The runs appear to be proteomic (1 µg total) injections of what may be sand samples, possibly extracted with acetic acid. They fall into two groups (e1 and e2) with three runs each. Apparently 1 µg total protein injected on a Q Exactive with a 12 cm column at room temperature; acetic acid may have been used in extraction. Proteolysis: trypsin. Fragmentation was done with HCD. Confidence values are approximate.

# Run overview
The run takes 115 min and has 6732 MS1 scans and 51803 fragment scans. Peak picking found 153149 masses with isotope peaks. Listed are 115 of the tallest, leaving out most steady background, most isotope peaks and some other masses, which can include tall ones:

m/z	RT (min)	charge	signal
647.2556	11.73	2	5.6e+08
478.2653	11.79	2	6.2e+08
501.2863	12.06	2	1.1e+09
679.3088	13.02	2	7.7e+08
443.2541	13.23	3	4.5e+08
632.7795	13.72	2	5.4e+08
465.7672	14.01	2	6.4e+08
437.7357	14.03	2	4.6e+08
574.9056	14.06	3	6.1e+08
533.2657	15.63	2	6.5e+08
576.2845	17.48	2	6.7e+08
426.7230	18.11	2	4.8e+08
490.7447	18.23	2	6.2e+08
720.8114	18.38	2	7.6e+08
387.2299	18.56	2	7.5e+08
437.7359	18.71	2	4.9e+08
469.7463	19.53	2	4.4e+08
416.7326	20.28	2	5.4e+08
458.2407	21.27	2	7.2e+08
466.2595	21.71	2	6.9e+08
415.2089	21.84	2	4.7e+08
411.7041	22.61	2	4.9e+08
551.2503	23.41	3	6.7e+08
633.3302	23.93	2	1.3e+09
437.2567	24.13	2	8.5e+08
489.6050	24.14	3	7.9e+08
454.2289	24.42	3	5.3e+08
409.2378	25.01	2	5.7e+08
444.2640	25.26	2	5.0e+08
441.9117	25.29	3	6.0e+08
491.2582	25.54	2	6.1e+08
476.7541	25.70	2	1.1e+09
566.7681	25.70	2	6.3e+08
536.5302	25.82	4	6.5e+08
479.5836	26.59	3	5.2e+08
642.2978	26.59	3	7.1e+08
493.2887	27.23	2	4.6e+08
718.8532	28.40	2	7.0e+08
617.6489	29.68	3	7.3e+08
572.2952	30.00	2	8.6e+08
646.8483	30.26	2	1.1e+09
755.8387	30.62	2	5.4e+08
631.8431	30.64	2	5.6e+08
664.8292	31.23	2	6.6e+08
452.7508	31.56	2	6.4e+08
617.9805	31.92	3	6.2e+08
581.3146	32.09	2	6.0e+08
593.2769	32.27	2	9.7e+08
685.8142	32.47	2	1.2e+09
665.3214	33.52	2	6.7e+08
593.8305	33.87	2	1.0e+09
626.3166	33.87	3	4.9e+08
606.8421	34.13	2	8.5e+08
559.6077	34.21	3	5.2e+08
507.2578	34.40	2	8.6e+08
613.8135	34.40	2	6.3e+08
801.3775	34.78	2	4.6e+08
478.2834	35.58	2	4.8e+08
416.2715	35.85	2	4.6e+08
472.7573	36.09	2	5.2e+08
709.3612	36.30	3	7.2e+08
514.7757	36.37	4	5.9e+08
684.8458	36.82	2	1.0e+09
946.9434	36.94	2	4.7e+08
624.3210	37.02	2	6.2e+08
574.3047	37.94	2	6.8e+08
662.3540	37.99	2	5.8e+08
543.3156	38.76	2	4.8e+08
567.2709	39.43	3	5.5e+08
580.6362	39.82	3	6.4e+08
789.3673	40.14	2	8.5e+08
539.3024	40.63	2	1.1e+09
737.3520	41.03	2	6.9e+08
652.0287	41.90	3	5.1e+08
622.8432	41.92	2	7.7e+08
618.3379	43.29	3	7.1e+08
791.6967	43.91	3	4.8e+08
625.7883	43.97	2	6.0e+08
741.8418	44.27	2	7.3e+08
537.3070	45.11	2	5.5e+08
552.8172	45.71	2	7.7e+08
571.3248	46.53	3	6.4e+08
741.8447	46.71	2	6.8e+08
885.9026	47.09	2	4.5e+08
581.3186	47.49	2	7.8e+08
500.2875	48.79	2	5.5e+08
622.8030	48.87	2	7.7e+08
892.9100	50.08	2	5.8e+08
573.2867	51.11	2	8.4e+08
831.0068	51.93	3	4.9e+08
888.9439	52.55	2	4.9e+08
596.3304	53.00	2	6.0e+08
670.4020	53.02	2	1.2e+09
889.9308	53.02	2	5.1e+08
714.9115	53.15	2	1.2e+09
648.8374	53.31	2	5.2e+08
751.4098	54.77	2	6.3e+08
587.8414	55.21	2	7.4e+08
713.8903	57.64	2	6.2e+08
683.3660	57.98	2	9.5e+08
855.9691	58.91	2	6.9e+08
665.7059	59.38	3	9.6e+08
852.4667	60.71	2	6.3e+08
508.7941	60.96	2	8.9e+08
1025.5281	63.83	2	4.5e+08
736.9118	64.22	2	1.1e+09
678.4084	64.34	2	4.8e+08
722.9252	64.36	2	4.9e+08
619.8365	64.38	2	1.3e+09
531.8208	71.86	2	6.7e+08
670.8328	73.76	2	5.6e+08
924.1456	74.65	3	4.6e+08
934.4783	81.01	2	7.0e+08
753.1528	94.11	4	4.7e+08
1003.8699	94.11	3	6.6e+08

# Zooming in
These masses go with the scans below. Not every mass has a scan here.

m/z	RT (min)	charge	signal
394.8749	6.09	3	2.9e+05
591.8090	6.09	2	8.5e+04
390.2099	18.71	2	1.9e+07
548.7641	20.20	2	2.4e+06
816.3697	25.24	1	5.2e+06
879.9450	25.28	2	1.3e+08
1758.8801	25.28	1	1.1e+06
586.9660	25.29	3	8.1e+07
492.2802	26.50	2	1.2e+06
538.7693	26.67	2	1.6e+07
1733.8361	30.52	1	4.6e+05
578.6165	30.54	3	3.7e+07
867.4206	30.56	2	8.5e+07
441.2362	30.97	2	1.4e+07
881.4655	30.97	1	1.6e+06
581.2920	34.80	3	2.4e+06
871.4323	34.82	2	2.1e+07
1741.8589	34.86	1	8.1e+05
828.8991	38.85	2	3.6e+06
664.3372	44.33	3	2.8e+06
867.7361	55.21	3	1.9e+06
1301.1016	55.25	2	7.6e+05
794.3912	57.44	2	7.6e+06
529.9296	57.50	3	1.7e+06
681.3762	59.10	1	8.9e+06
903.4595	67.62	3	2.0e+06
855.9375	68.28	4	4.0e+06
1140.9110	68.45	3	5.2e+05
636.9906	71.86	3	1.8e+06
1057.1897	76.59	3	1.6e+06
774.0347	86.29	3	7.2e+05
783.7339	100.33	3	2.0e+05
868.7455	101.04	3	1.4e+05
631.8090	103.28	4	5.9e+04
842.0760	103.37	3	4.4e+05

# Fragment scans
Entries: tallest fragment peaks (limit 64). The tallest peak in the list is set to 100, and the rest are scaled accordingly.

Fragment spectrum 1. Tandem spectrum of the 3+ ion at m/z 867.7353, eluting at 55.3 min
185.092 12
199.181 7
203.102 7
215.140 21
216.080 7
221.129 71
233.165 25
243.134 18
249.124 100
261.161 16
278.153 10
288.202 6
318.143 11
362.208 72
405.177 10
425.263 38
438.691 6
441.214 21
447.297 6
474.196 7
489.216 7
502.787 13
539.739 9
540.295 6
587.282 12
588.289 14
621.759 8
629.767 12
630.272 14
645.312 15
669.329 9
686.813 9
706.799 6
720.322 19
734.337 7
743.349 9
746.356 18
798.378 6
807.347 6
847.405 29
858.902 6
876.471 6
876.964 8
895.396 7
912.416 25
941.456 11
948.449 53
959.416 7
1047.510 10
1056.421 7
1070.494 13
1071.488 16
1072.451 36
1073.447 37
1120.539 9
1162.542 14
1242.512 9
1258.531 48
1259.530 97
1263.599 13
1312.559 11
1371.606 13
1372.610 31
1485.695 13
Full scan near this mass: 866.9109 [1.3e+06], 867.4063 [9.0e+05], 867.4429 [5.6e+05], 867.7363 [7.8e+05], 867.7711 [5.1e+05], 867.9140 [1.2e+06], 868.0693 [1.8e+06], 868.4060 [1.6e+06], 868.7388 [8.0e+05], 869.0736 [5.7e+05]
Candidate: IEPGYSSIDSSTTTDVTTTGFYMK
ID confidence: confident, 99%
Fragment annotation:
* 215.140 = a2
* 243.134 = b2
* 278.153 = y2
* 318.143 = int PGY
* 405.177 = int PGYS
* 441.214 = y3
* 588.289 = y4
* 645.312 = y5
* 734.337 = b7
* 746.356 = y6
* 847.405 = b8
* 948.449 = y8
* 1047.510 = y9
* 1162.542 = y10
* 1263.599 = y11

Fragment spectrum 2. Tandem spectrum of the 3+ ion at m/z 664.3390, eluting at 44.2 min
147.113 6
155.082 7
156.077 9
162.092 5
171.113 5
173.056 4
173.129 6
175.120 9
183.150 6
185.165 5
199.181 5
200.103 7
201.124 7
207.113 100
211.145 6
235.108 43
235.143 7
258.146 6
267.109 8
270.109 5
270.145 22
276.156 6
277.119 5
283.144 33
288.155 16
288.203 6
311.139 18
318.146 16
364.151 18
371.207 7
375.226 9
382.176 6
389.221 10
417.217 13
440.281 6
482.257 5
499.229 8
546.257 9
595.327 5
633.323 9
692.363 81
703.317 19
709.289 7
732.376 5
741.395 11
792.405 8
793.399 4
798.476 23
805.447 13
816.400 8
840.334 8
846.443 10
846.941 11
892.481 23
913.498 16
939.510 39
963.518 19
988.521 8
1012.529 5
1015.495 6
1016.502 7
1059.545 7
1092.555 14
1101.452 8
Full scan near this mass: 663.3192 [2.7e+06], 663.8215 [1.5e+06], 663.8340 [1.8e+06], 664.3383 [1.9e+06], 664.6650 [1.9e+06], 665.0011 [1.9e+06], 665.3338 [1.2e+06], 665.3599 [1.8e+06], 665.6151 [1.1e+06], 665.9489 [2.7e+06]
Candidate: GDQPLLNGHAGQAVESELR
ID confidence: probable, 90%
Fragment annotation:
* 173.056 = b2
* 175.120 = y1
* 288.203 = y2
* 633.323 = y5
* 1059.545 = y10

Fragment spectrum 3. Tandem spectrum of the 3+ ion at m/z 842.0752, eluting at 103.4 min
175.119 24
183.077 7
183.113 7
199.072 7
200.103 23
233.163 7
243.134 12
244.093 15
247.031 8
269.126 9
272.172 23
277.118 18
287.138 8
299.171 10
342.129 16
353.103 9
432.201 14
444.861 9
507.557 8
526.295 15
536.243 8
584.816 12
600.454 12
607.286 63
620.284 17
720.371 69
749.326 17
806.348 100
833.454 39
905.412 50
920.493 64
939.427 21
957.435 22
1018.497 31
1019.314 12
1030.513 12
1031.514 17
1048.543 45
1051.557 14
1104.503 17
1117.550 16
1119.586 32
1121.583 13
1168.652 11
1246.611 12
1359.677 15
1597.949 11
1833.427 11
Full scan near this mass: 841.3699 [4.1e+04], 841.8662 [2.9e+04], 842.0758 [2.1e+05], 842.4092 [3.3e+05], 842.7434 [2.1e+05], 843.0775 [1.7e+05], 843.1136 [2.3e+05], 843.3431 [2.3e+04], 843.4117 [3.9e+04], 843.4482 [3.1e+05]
Candidate: ENMKPDELFEATAQSILSCLER
ID confidence: probable, 90%
Fragment annotation:
* 175.119 = y1
* 200.103 = int AQ
* 243.134 = int EL
* 244.093 = b2
* 277.118 = int FE
* 287.138 = y2-NH3
* 342.129 = int PDE
* 607.286 = y5
* 720.371 = y6
* 833.454 = y7
* 920.493 = y8
* 939.427 = b8-H2O
* 957.435 = b8
* 1031.514 = y9-NH3
* 1048.543 = y9
* 1104.503 = b9
* 1119.586 = y10

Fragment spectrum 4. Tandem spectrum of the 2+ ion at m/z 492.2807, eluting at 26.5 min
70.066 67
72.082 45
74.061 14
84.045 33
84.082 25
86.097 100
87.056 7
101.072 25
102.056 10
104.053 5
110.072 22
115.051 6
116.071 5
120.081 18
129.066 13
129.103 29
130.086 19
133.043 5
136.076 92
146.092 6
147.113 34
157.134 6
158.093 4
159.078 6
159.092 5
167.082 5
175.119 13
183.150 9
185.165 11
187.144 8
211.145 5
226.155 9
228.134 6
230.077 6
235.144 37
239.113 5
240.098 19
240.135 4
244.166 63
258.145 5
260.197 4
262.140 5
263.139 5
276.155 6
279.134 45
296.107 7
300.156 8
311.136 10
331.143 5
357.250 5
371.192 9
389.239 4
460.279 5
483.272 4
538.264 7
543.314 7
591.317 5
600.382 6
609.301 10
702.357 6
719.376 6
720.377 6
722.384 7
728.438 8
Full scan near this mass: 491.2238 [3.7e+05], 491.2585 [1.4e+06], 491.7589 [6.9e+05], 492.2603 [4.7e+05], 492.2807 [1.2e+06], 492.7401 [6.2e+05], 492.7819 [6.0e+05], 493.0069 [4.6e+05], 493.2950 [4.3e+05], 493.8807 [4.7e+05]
Candidate: QQALDAIPK
ID confidence: confident, 99%
Fragment annotation:
* 70.066 = imm P
* 84.045 = imm Q-NH3
* 84.082 = imm K-NH3
* 86.097 = imm L/I
* 101.072 = a1
* 129.103 = y1-H2O
* 130.086 = y1-NH3
* 147.113 = y1
* 226.155 = y2-H2O
* 239.113 = b2-H2O
* 240.098 = b2-NH3
* 244.166 = y2
* 300.156 = int ALD
* 311.136 = b3-NH3
* 357.250 = y3
* 371.192 = int ALDA
* 483.272 = parent-H2O++
* 538.264 = b5-H2O
* 543.314 = y5
* 609.301 = b6-H2O
* 722.384 = b7-H2O
Probably mixed in: YVQMALEK (2+), giving b2 263.139, y2 276.155, y3 389.239, y4 460.279, y5 591.317, y6 719.376

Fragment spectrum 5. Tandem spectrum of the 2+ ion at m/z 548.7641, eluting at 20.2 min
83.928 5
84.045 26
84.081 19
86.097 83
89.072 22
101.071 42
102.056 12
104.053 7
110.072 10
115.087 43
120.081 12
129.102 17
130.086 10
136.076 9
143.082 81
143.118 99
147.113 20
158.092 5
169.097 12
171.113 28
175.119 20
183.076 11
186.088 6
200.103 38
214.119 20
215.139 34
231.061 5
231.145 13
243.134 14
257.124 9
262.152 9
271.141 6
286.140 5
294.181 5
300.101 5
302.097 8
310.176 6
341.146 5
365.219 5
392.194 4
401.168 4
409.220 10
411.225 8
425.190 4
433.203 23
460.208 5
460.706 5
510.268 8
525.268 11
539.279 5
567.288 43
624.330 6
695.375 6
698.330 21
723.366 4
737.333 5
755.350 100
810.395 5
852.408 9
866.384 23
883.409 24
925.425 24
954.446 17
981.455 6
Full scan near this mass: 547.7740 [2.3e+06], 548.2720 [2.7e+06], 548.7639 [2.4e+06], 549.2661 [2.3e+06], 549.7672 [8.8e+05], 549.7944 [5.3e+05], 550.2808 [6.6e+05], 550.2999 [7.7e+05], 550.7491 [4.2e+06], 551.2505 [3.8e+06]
Candidate: AAAQGMGTFSR
ID confidence: confident, 99%
Fragment annotation:
* 84.045 = imm Q-NH3
* 101.071 = imm Q
* 104.053 = imm M
* 115.087 = a2
* 120.081 = imm F
* 143.082 = b2
* 158.092 = y1-NH3
* 175.119 = y1
* 186.088 = int QG
* 200.103 = int AQ
* 214.119 = b3
* 257.124 = int AQG
* 262.152 = y2
* 271.141 = int AAQ
* 392.194 = y3-NH3
* 409.220 = y3
* 433.203 = y8-H2O++
* 510.268 = y4
* 567.288 = y5
* 698.330 = y6
* 755.350 = y7
* 866.384 = y8-NH3
* 883.409 = y8
* 954.446 = y9

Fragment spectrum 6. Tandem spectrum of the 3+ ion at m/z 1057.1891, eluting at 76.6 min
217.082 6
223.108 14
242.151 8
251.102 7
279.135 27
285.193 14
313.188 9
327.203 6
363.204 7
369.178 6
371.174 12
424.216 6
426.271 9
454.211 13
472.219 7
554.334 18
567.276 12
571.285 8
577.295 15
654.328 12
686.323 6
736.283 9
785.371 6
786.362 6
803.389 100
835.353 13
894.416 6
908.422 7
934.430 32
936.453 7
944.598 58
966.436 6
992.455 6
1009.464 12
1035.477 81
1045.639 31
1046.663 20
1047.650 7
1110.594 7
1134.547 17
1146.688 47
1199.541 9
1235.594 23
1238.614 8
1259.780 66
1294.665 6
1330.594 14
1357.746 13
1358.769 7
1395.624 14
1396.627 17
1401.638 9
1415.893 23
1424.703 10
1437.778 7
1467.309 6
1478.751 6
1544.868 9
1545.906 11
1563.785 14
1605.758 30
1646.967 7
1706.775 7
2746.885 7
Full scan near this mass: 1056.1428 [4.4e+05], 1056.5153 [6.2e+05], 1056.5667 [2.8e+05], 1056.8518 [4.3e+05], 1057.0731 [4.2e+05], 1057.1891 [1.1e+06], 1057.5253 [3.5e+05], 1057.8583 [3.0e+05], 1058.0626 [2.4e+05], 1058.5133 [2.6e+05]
Candidate: VGGVIQPTSTTSFWTPLC(+57.02)TVTMPETEATR isolated at M+2
ID confidence: probable, 90%
Fragment annotation:
* 285.193 = a4
* 313.188 = b4
* 327.203 = int GGVI
* 371.174 = int PLC(+57.02)
* 426.271 = b5
* 472.219 = int TPLC(+57.02)
* 554.334 = b6
* 577.295 = y5
* 785.371 = y7-H2O
* 786.362 = y7-NH3
* 803.389 = y7
* 934.430 = y8
* 1035.477 = y9
* 1134.547 = y10
* 1235.594 = y11
* 1395.624 = y12
* 1396.627 = y12 isotope
* 1605.758 = y14

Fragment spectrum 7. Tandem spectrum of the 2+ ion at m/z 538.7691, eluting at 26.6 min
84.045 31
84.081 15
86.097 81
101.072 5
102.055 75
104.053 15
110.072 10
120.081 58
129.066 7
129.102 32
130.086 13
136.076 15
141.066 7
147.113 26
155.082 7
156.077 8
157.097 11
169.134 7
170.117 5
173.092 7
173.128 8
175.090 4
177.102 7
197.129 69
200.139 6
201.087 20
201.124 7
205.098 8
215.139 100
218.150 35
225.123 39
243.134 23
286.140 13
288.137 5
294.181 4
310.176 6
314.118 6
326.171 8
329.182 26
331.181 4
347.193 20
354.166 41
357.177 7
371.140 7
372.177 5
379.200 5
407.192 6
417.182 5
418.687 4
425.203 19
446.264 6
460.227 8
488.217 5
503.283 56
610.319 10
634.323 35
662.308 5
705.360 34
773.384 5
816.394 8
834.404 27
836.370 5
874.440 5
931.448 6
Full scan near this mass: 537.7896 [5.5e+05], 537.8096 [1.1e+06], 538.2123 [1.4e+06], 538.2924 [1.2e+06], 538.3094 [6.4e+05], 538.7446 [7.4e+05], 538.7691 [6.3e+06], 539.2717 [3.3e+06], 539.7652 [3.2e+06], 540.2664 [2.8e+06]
Candidate: ELEAMGVEAK
ID confidence: confident, 99%
Fragment annotation:
* 84.045 = imm E-H2O
* 84.081 = imm K-NH3
* 86.097 = imm L/I
* 102.055 = a1
* 104.053 = imm M
* 129.102 = y1-H2O
* 130.086 = y1-NH3
* 147.113 = y1
* 157.097 = int GV
* 173.092 = int EA-CO
* 200.139 = y2-H2O
* 201.087 = int EA
* 201.124 = y2-NH3
* 215.139 = a2
* 218.150 = y2
* 225.123 = b2-H2O
* 243.134 = b2
* 286.140 = int GVE
* 288.137 = int MGV
* 329.182 = y3-H2O
* 347.193 = y3
* 354.166 = b3-H2O
* 357.177 = int GVEA
* 372.177 = b3
* 417.182 = int MGVE
* 425.203 = b4-H2O
* 446.264 = y4
* 503.283 = y5
* 634.323 = y6
* 705.360 = y7
* 816.394 = y8-H2O
* 834.404 = y8

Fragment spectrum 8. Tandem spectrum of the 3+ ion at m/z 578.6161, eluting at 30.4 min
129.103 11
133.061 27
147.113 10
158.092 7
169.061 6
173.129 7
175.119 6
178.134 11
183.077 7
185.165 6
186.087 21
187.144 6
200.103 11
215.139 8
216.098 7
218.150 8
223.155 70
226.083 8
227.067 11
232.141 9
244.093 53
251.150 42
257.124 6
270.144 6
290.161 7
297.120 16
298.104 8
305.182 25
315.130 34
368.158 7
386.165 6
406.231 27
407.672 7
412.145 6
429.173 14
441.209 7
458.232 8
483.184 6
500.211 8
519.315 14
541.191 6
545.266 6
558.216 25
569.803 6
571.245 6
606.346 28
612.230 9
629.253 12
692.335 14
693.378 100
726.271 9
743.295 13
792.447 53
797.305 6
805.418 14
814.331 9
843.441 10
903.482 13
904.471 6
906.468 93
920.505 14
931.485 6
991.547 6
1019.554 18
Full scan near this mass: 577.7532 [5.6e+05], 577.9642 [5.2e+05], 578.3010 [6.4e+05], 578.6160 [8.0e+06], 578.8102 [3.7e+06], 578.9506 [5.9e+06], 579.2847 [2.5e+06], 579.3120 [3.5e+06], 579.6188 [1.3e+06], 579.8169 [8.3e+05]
Candidate: DQANEANAQVSSLTSAK
ID confidence: confident, 99%
Fragment annotation:
* 129.103 = y1-H2O
* 147.113 = y1
* 158.092 = int AN-CO
* 186.087 = int AN
* 187.144 = int LT-CO
* 200.103 = int QA
* 215.139 = int LT
* 216.098 = a2
* 218.150 = y2
* 226.083 = b2-H2O
* 227.067 = b2-NH3
* 244.093 = b2
* 257.124 = int ANA
* 297.120 = b3-H2O
* 298.104 = b3-NH3
* 305.182 = y3
* 315.130 = b3
* 386.165 = int ANEA
* 406.231 = y4
* 412.145 = b4-NH3
* 429.173 = b4
* 519.315 = y5
* 541.191 = b5-NH3
* 558.216 = b5
* 606.346 = y6
* 612.230 = b6-NH3
* 629.253 = b6
* 693.378 = y7
* 726.271 = b7-NH3
* 743.295 = b7
* 792.447 = y8
* 797.305 = b8-NH3
* 814.331 = b8
* 903.482 = y9-NH3
* 920.505 = y9
* 991.547 = y10

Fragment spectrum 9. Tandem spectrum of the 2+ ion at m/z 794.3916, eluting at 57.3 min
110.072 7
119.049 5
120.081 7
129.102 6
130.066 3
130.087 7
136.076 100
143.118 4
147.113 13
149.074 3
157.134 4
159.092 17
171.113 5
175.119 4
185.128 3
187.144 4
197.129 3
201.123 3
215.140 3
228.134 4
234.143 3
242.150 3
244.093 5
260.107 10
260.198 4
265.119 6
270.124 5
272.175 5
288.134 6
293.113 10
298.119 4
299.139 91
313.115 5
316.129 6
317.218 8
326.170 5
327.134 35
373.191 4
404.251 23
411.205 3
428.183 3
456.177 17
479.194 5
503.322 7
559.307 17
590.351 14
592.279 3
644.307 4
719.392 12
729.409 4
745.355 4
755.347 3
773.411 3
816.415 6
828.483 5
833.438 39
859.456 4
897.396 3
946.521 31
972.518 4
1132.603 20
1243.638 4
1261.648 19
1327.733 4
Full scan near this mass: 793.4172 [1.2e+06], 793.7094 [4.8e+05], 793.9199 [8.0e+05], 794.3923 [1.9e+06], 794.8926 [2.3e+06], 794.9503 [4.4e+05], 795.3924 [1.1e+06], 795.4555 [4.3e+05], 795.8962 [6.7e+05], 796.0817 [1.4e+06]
Candidate: YYEWLNESVSGIK
ID confidence: confident, 99%
Fragment annotation:
* 129.102 = y1-H2O
* 130.087 = y1-NH3
* 136.076 = imm Y
* 143.118 = int GI-CO
* 147.113 = y1
* 159.092 = imm W
* 171.113 = int GI
* 228.134 = int LN
* 244.093 = int NE
* 260.198 = y2
* 265.119 = int YE-CO
* 288.134 = int EW-CO
* 293.113 = int YE
* 298.119 = int EW-H2O
* 299.139 = a2
* 316.129 = int EW
* 317.218 = y3
* 327.134 = b2
* 404.251 = y4
* 428.183 = a3
* 456.177 = b3
* 479.194 = int YEW
* 503.322 = y5
* 590.351 = y6
* 592.279 = int YEWL
* 719.392 = y7
* 755.347 = b5
* 816.415 = y8-NH3
* 833.438 = y8
* 946.521 = y9
* 1132.603 = y10
* 1243.638 = y11-H2O
* 1261.648 = y11

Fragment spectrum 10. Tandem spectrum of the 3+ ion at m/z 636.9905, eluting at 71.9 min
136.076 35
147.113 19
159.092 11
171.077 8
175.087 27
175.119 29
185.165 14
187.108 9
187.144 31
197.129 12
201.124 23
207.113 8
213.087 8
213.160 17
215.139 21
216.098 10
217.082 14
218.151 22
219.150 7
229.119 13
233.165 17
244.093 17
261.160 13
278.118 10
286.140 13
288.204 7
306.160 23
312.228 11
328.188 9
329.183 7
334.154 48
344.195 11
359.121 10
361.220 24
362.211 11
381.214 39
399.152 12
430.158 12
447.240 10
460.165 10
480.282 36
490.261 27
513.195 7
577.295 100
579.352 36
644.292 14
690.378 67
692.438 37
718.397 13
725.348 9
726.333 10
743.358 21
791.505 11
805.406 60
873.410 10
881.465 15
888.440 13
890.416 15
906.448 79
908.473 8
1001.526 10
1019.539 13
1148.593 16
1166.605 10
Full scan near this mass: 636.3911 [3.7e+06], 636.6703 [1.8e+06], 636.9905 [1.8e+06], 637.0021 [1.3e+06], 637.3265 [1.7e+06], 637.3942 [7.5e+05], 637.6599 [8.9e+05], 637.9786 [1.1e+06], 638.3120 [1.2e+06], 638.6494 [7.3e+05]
Candidate: LTNEDAVFLTDLSESVR
ID confidence: confident, 99%
Fragment annotation:
* 175.119 = y1
* 187.108 = int SV
* 187.144 = a2
* 197.129 = b2-H2O
* 201.124 = int LS
* 215.139 = b2
* 216.098 = int TN
* 217.082 = int TD
* 229.119 = int DL
* 233.165 = int FL-CO
* 244.093 = int NE
* 261.160 = int FL
* 286.140 = int DAV
* 329.183 = b3
* 344.195 = y3-NH3
* 359.121 = int NED
* 361.220 = y3
* 430.158 = int NEDA
* 460.165 = int TNED
* 490.261 = y4
* 577.295 = y5
* 644.292 = b6
* 690.378 = y6
* 725.348 = b7-H2O
* 726.333 = b7-NH3
* 743.358 = b7
* 805.406 = y7
* 888.440 = y8-H2O
* 906.448 = y8
* 1001.526 = y9-H2O
* 1019.539 = y9
* 1148.593 = y10-H2O
* 1166.605 = y10

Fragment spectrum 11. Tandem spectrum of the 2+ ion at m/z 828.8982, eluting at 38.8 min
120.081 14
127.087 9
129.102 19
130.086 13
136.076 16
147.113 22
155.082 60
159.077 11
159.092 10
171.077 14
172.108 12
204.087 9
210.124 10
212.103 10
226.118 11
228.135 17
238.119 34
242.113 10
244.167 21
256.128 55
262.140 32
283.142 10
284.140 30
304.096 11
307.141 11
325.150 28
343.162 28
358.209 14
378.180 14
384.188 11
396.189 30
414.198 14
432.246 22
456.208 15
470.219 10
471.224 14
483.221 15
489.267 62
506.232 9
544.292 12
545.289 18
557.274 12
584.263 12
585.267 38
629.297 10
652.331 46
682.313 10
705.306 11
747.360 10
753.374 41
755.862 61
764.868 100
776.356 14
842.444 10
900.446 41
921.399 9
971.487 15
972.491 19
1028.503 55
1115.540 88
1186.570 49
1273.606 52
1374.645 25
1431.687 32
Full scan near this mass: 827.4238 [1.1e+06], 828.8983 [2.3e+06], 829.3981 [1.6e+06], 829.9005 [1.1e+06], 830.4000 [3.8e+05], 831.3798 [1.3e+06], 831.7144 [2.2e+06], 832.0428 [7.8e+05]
Candidate: GAPGTSASGAFTYGGLDK
ID confidence: confident, 99%
Fragment annotation:
* 120.081 = imm F
* 127.087 = int PG-CO
* 129.102 = y1-H2O
* 130.086 = y1-NH3
* 136.076 = imm Y
* 147.113 = y1
* 155.082 = int PG
* 159.077 = int GT
* 226.118 = b3
* 228.135 = int GGL
* 238.119 = int PGT-H2O
* 256.128 = int PGT
* 262.140 = y2
* 283.142 = b4
* 343.162 = int PGTS
* 384.188 = b5
* 414.198 = int PGTSA
* 432.246 = y4
* 471.224 = b6
* 483.221 = int AFTY
* 489.267 = y5
* 629.297 = b8
* 652.331 = y6
* 753.374 = y7
* 755.862 = y16-H2O++
* 764.868 = y16++
* 900.446 = y8
* 971.487 = y9
* 1028.503 = y10
* 1115.540 = y11
* 1186.570 = y12
* 1273.606 = y13
* 1374.645 = y14
* 1431.687 = y15

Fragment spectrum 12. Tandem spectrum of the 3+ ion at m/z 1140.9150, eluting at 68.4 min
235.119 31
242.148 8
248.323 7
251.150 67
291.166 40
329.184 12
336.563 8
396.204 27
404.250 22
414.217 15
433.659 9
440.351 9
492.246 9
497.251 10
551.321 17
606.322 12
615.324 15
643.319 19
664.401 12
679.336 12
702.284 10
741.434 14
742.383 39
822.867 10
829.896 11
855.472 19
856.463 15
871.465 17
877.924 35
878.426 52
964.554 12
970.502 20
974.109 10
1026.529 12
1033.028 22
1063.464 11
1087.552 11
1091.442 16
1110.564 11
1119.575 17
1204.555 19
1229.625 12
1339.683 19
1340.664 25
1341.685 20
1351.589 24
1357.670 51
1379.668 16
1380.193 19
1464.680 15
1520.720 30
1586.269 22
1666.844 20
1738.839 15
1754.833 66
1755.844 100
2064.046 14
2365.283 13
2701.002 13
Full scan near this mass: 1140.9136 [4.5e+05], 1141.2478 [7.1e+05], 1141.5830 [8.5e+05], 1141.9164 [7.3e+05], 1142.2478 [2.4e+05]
Candidate: HIYTQVIDSATQPLVPHYDYDSNVLFLSGK
ID confidence: confident, 99%
Fragment annotation:
* 235.119 = int PH
* 251.150 = b2
* 291.166 = y3
* 329.184 = int TQV
* 396.204 = b3-H2O
* 404.250 = y4
* 414.217 = b3
* 492.246 = int YTQV
* 497.251 = b4-H2O
* 551.321 = y5
* 615.324 = a5
* 643.319 = b5
* 664.401 = y6
* 679.336 = b12++
* 742.383 = b6
* 855.472 = b7
* 877.924 = y15++
* 878.426 = y15++ isotope
* 964.554 = y9
* 970.502 = b8
* 1087.552 = y19-H2O++
* 1110.564 = b10-H2O
* 1229.625 = b11
* 1339.683 = b12-H2O
* 1340.664 = b12-NH3
* 1357.670 = b12
* 1520.720 = y13
* 1754.833 = y15
* 1755.844 = y15 isotope
* 2064.046 = b18

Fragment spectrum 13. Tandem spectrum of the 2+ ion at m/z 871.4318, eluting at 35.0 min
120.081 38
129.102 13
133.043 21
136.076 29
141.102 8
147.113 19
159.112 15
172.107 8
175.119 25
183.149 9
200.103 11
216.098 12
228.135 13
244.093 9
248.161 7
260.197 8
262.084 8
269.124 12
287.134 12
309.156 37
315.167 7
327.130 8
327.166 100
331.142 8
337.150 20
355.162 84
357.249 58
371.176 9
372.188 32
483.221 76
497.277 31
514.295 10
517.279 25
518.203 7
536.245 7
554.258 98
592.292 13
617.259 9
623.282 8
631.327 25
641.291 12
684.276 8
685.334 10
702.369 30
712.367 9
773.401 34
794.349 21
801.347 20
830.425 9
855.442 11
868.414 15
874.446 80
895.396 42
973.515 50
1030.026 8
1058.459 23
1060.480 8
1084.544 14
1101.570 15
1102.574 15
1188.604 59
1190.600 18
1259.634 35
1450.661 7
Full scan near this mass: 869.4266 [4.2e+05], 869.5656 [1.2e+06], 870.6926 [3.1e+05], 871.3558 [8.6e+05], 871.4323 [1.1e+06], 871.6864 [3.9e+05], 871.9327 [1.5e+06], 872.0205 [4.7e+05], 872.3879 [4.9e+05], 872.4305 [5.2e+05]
Candidate: (-17.03)-QGSVQASQVTAANC(+57.02)PLK
ID confidence: confident, 99%
Fragment annotation:
* 129.102 = y1-H2O
* 133.043 = imm C(cam)
* 147.113 = y1
* 172.107 = int QA-CO
* 200.103 = int QA
* 216.098 = int SQ
* 228.135 = int VQ
* 260.197 = y2
* 269.124 = int QAS-H2O
* 287.134 = int QAS
* 315.167 = int SVQ
* 327.166 = a4
* 337.150 = b4-H2O
* 355.162 = b4
* 357.249 = y3
* 371.176 = int C(+57.02)PL
* 372.188 = int GSVQ
* 483.221 = b5
* 517.279 = y4
* 536.245 = b6-H2O
* 554.258 = b6
* 623.282 = b7-H2O
* 631.327 = y5
* 641.291 = b7
* 685.334 = y6-NH3
* 702.369 = y6
* 773.401 = y7
* 868.414 = b9
* 874.446 = y8
* 973.515 = y9
* 1084.544 = y10-NH3
* 1101.570 = y10
* 1102.574 = y10 isotope
* 1188.604 = y11
* 1259.634 = y12

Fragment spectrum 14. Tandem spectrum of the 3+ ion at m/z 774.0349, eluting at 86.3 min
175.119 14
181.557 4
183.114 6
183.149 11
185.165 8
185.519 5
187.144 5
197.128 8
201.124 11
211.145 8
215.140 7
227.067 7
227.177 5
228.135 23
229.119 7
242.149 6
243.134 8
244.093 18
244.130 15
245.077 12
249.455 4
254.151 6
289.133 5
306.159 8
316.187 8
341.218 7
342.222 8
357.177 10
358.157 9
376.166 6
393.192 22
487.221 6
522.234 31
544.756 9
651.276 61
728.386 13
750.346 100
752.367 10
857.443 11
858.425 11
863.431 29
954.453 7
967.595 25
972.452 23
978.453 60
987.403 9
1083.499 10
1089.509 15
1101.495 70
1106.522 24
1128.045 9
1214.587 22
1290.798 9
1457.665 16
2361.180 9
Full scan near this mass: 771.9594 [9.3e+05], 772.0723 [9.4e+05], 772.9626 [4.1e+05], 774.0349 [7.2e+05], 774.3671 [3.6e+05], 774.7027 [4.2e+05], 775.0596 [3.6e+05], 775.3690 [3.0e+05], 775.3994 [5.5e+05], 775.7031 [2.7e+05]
Candidate: KVEEELEDEIQDIVEESMR
ID confidence: confident, 99%
Fragment annotation:
* 175.119 = y1
* 201.124 = int VE-CO
* 211.145 = b2-NH3
* 215.140 = int EL-CO
* 227.067 = int ED-H2O
* 229.119 = int VE
* 242.149 = int IQ
* 243.134 = int EL
* 244.093 = int QD
* 245.077 = int ED
* 289.133 = y2-NH3
* 306.159 = y2
* 357.177 = int IQD
* 376.166 = y3-NH3
* 393.192 = y3
* 522.234 = y4
* 544.756 = y9-H2O++
* 651.276 = y5
* 728.386 = b6
* 750.346 = y6
* 863.431 = y7
* 972.452 = b8
* 978.453 = y8
* 1101.495 = b9
* 1106.522 = y9
* 1214.587 = b10
* 1457.665 = b12

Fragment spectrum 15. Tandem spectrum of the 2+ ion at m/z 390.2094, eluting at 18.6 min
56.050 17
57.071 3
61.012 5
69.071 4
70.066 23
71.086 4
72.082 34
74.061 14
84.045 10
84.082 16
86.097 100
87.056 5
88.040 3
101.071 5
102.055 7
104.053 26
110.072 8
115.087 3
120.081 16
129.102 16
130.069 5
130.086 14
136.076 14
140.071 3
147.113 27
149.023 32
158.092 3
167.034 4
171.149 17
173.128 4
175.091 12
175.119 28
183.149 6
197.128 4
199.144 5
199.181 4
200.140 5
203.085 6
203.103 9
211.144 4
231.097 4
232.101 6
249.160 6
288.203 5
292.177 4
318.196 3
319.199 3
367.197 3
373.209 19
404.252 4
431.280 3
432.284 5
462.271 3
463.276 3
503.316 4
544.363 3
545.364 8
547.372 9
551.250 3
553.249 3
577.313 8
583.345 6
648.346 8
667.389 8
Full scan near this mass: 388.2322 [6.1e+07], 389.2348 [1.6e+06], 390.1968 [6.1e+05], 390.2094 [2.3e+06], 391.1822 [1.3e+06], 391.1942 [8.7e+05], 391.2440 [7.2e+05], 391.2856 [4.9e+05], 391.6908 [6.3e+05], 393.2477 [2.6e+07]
Candidate: TTM(+15.99)IAAR
ID confidence: possible, 40%
Fragment annotation:
* 74.061 = a1
* 86.097 = imm L/I
* 104.053 = imm M
* 158.092 = y1-NH3
* 175.119 = y1
* 203.103 = b2
* 577.313 = y5

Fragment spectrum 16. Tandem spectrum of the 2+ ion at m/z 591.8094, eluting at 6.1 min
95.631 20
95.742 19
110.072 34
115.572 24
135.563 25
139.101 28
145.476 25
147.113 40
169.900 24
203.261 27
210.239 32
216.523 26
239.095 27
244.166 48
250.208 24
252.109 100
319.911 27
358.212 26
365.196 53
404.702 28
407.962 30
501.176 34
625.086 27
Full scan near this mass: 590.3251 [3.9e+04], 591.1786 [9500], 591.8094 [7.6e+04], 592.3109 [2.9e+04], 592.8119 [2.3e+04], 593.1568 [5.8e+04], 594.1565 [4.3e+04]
Candidate: NHLHSVHNPK
ID confidence: confident, 99%
Fragment annotation:
* 110.072 = imm H
* 147.113 = y1
* 244.166 = y2
* 252.109 = b2
* 358.212 = y3
* 365.196 = b3
* 404.702 = b7-NH3++

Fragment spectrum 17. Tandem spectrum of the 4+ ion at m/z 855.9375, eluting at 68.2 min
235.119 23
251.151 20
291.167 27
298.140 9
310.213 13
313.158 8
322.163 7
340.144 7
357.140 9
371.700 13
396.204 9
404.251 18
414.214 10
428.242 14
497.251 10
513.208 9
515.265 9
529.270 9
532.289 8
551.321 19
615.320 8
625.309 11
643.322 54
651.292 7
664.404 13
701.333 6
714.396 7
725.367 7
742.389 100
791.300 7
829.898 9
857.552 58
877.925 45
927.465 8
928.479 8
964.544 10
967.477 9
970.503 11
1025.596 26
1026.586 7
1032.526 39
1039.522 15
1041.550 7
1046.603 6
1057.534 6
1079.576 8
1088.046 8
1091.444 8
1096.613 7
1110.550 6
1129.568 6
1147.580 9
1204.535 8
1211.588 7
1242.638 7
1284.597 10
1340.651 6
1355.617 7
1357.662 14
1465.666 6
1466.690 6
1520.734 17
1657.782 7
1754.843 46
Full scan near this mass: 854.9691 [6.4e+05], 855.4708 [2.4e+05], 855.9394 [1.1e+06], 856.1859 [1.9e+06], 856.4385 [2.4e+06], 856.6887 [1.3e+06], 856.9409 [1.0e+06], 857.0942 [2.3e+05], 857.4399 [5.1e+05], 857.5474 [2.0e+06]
Same neutral mass as scan 12, at another charge and at about the same time. Recurring here: that scan's y3, y4, y5, y6, y9, y13, y15 and y15++.
Candidate: HIYTQVIDSATQPLVPHYDYDSNVLFLSGK
ID confidence: confident, 99%
Fragment annotation:
* 235.119 = int PH
* 251.151 = b2
* 291.167 = y3
* 310.213 = int PLV
* 313.158 = b5-H2O++
* 322.163 = b5++
* 371.700 = b6++
* 396.204 = b3-H2O
* 404.251 = y4
* 414.214 = b3
* 428.242 = b7++
* 497.251 = b4-H2O
* 513.208 = int PHYD
* 515.265 = b4
* 529.270 = b9++
* 551.321 = y5
* 615.320 = b11++
* 625.309 = b5-H2O
* 643.322 = b5
* 664.404 = y6
* 714.396 = a6
* 725.367 = b6-NH3
* 742.389 = b6
* 791.300 = int PHYDYD
* 877.925 = y15++
* 927.465 = y16++
* 964.544 = y9
* 970.503 = b8
* 1032.526 = b18++
* 1039.522 = b9-H2O
* 1057.534 = b9
* 1079.576 = y10
* 1088.046 = y19-NH3++
* 1110.550 = b10-H2O
* 1242.638 = y11
* 1340.651 = b12-NH3
* 1520.734 = y13
* 1657.782 = y14
* 1754.843 = y15

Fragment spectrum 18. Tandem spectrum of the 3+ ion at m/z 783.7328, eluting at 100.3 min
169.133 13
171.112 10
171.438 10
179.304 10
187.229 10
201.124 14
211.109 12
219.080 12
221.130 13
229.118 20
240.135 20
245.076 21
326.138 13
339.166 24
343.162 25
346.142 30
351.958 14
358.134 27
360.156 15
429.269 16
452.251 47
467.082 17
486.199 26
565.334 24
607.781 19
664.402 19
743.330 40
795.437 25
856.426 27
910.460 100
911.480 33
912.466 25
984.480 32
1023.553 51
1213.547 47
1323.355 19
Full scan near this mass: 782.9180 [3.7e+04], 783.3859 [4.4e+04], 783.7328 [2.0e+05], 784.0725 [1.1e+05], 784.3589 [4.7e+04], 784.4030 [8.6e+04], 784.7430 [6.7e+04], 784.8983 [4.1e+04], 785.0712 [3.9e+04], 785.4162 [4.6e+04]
Candidate: KEPDSWIQNDLIDMVISFAK
ID confidence: confident, 99%
Fragment annotation:
* 201.124 = y2-NH3
* 229.118 = int DL
* 240.135 = b2-H2O
* 343.162 = int NDL
* 346.142 = int DMV
* 358.134 = int QND
* 360.156 = int IDM
* 452.251 = y4
* 486.199 = int PDSW
* 565.334 = y5
* 664.402 = y6
* 743.330 = b6
* 795.437 = y7
* 856.426 = b7
* 910.460 = y8
* 984.480 = b8
* 1023.553 = y9
* 1213.547 = b10

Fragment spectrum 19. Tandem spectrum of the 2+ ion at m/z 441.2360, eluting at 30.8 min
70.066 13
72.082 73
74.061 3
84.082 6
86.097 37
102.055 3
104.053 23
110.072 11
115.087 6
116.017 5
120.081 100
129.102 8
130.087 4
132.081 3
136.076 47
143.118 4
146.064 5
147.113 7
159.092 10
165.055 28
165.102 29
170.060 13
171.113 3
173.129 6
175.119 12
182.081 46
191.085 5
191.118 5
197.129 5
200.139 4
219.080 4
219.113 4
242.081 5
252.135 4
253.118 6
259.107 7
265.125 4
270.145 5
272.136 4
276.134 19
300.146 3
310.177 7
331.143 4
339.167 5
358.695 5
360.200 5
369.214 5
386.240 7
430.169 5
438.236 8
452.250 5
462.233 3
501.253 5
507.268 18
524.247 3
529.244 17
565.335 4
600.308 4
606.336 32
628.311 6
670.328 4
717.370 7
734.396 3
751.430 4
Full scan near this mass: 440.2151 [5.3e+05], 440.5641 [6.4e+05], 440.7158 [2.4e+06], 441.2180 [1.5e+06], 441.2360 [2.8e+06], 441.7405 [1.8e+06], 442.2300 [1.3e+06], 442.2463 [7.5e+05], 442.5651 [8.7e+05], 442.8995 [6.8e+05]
Candidate: FQVFANR
ID confidence: confident, 99%
Fragment annotation:
* 72.082 = imm V
* 120.081 = imm F
* 175.119 = y1
* 259.107 = b2-NH3
* 272.136 = y2-NH3
* 276.134 = b2
* 360.200 = y3
* 507.268 = y4
* 606.336 = y5
* 717.370 = y6-NH3
* 734.396 = y6

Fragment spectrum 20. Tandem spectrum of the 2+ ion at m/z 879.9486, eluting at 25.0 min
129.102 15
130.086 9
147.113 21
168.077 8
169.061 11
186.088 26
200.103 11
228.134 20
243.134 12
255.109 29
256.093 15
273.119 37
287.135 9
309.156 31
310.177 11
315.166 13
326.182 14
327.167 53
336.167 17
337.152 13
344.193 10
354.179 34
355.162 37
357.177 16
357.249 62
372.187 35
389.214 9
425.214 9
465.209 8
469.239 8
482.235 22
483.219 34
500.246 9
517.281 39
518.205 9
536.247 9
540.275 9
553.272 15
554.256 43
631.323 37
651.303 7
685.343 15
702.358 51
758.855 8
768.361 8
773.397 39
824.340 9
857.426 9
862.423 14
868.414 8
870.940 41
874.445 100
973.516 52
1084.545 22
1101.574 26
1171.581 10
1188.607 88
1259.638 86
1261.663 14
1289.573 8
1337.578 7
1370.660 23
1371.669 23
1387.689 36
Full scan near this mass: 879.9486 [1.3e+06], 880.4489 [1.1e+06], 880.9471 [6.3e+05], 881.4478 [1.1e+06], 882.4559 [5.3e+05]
Relative to scan 13, this peptide measures about 17.03 Da heavier. The peaks in common include scan 13's y5, y6, y7, y8, y9, y10, y11 and y12. Moved by the same mass: scan 13's b4 to 372.187, b5 to 500.246.
Candidate: QGSVQASQVTAANC(+57.02)PLK
ID confidence: confident, 99%
Fragment annotation:
* 129.102 = y1-H2O
* 130.086 = y1-NH3
* 147.113 = y1
* 168.077 = b2-H2O
* 169.061 = b2-NH3
* 186.088 = b2
* 200.103 = int QA
* 228.134 = int VQ
* 255.109 = b3-H2O
* 256.093 = b3-NH3
* 273.119 = b3
* 287.135 = int QAS
* 315.166 = int SVQ
* 344.193 = a4
* 354.179 = b4-H2O
* 355.162 = b4-NH3
* 357.249 = y3
* 372.187 = b4
* 482.235 = b5-H2O
* 483.219 = b5-NH3
* 500.246 = b5
* 517.281 = y4
* 553.272 = b6-H2O
* 554.256 = b6-NH3
* 631.323 = y5
* 702.358 = y6
* 768.361 = b8-H2O
* 773.397 = y7
* 857.426 = y8-NH3
* 868.414 = b9-NH3
* 870.940 = parent-H2O++
* 874.445 = y8
* 973.516 = y9
* 1084.545 = y10-NH3
* 1101.574 = y10
* 1171.581 = y11-NH3
* 1188.607 = y11
* 1259.638 = y12
* 1370.660 = y13-NH3
* 1371.669 = y13-NH3 isotope
* 1387.689 = y13

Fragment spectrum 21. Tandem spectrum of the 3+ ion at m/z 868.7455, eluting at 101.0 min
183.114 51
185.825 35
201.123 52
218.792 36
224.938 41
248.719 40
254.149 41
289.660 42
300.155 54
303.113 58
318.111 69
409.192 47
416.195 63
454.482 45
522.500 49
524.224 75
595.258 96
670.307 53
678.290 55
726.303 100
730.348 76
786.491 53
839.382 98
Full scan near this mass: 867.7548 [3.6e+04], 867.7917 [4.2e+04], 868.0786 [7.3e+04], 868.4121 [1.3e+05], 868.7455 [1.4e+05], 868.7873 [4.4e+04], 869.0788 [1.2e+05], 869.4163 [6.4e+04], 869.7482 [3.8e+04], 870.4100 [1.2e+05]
Candidate: LC(+57.02)AAPFYAENVEVAEVLMADMMK isolated at M+2
ID confidence: probable, 90%
Fragment annotation:
* 300.155 = int EVA
* 303.113 = int C(+57.02)AA
* 318.111 = int MAD
* 409.192 = y3
* 416.195 = b4
* 524.224 = y4
* 595.258 = y5
* 726.303 = y6
* 839.382 = y7

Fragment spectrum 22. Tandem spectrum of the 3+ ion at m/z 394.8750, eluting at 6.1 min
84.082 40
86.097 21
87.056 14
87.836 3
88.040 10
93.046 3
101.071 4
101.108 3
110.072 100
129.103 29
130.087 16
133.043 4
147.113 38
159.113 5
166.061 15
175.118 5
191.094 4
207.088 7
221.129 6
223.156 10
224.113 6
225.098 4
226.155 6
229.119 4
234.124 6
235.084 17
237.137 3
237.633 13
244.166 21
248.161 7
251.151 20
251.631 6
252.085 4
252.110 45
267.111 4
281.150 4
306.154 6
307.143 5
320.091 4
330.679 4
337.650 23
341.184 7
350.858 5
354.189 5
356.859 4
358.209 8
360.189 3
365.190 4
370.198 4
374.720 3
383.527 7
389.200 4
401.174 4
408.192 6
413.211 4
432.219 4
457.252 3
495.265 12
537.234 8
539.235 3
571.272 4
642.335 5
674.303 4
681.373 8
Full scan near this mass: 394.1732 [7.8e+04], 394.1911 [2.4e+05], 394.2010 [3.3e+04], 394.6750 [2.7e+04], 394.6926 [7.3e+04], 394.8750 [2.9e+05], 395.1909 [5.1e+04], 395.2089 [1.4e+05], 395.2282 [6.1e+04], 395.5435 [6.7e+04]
Same neutral mass as scan 16, in a different charge state and at about the same time. The peaks in common include scan 16's b2, b3, y1, y2 and y3.
Candidate: NHLHSVHNPK
ID confidence: confident, 99%
Fragment annotation:
* 84.082 = imm K-NH3
* 86.097 = imm L/I
* 87.056 = a1
* 101.108 = imm K
* 110.072 = imm H
* 129.103 = y1-H2O
* 130.087 = y1-NH3
* 147.113 = y1
* 207.088 = int HS-H2O
* 223.156 = int HL-CO
* 224.113 = a2
* 225.098 = int HS
* 226.155 = y2-H2O
* 235.084 = b2-NH3
* 237.137 = int VH
* 244.166 = y2
* 251.151 = int HL
* 251.631 = b4++
* 252.110 = b2
* 341.184 = y6++
* 356.859 = y9+++
* 358.209 = y3
* 365.190 = b3
* 389.200 = parent-NH3+++
* 413.211 = b7++
* 457.252 = y8-H2O++
* 495.265 = y4
* 571.272 = b5-H2O
* 681.373 = y6

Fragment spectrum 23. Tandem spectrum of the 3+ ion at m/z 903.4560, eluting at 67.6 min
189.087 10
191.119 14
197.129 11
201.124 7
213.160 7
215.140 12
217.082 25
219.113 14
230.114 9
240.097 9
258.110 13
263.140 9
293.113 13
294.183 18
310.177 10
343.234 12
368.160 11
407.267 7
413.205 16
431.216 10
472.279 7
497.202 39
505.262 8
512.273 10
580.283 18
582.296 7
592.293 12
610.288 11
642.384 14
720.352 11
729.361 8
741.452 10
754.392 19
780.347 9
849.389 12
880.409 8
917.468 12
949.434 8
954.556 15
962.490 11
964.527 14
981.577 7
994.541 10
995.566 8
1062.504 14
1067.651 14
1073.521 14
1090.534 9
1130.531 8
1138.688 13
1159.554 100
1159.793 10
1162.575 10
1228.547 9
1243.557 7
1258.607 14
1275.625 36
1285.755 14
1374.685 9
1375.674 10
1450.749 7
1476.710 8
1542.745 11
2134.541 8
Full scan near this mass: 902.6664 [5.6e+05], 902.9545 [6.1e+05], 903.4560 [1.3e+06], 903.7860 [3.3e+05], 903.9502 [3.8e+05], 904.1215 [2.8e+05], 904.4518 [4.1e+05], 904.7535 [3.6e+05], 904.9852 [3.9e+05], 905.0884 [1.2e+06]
Candidate: VSYGHPLPITQEQVPLN(-17.03)GWAFESR
ID confidence: unlikely, 35%
Fragment annotation:
* 580.283 = y10++
* 754.392 = b7
* 964.527 = b9
* 1062.504 = y9
* 1159.554 = y10
* 1450.749 = b13

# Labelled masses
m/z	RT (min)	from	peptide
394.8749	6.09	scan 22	NHLHSVHNPK
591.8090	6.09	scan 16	NHLHSVHNPK
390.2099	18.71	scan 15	TTM(+15.99)IAAR (only a guess)
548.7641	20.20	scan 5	AAAQGMGTFSR
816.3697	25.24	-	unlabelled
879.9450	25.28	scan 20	QGSVQASQVTAANC(+57.02)PLK
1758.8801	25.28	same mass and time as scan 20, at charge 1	QGSVQASQVTAANC(+57.02)PLK
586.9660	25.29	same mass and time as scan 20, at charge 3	QGSVQASQVTAANC(+57.02)PLK
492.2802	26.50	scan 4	QQALDAIPK
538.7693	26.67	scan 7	ELEAMGVEAK
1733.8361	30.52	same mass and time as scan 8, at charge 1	DQANEANAQVSSLTSAK
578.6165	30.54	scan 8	DQANEANAQVSSLTSAK
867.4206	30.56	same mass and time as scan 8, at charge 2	DQANEANAQVSSLTSAK
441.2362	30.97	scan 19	FQVFANR
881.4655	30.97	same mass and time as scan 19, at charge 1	FQVFANR
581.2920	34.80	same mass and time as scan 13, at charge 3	(-17.03)-QGSVQASQVTAANC(+57.02)PLK
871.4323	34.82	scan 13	(-17.03)-QGSVQASQVTAANC(+57.02)PLK
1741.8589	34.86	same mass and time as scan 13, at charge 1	(-17.03)-QGSVQASQVTAANC(+57.02)PLK
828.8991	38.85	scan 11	GAPGTSASGAFTYGGLDK
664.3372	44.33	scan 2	GDQPLLNGHAGQAVESELR
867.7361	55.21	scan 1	IEPGYSSIDSSTTTDVTTTGFYMK
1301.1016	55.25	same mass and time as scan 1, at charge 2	IEPGYSSIDSSTTTDVTTTGFYMK
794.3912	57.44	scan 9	YYEWLNESVSGIK
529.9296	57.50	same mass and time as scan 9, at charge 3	YYEWLNESVSGIK
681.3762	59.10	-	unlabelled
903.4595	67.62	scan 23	VSYGHPLPITQEQVPLN(-17.03)GWAFESR (only a guess)
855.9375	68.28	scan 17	HIYTQVIDSATQPLVPHYDYDSNVLFLSGK
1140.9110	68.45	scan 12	HIYTQVIDSATQPLVPHYDYDSNVLFLSGK
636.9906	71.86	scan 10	LTNEDAVFLTDLSESVR
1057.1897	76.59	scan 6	VGGVIQPTSTTSFWTPLC(+57.02)TVTMPETEATR isolated at M+2
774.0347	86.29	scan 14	KVEEELEDEIQDIVEESMR
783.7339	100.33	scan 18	KEPDSWIQNDLIDMVISFAK
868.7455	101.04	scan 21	LC(+57.02)AAPFYAENVEVAEVLMADMMK isolated at M+2
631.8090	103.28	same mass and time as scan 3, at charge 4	ENMKPDELFEATAQSILSCLER
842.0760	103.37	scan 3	ENMKPDELFEATAQSILSCLER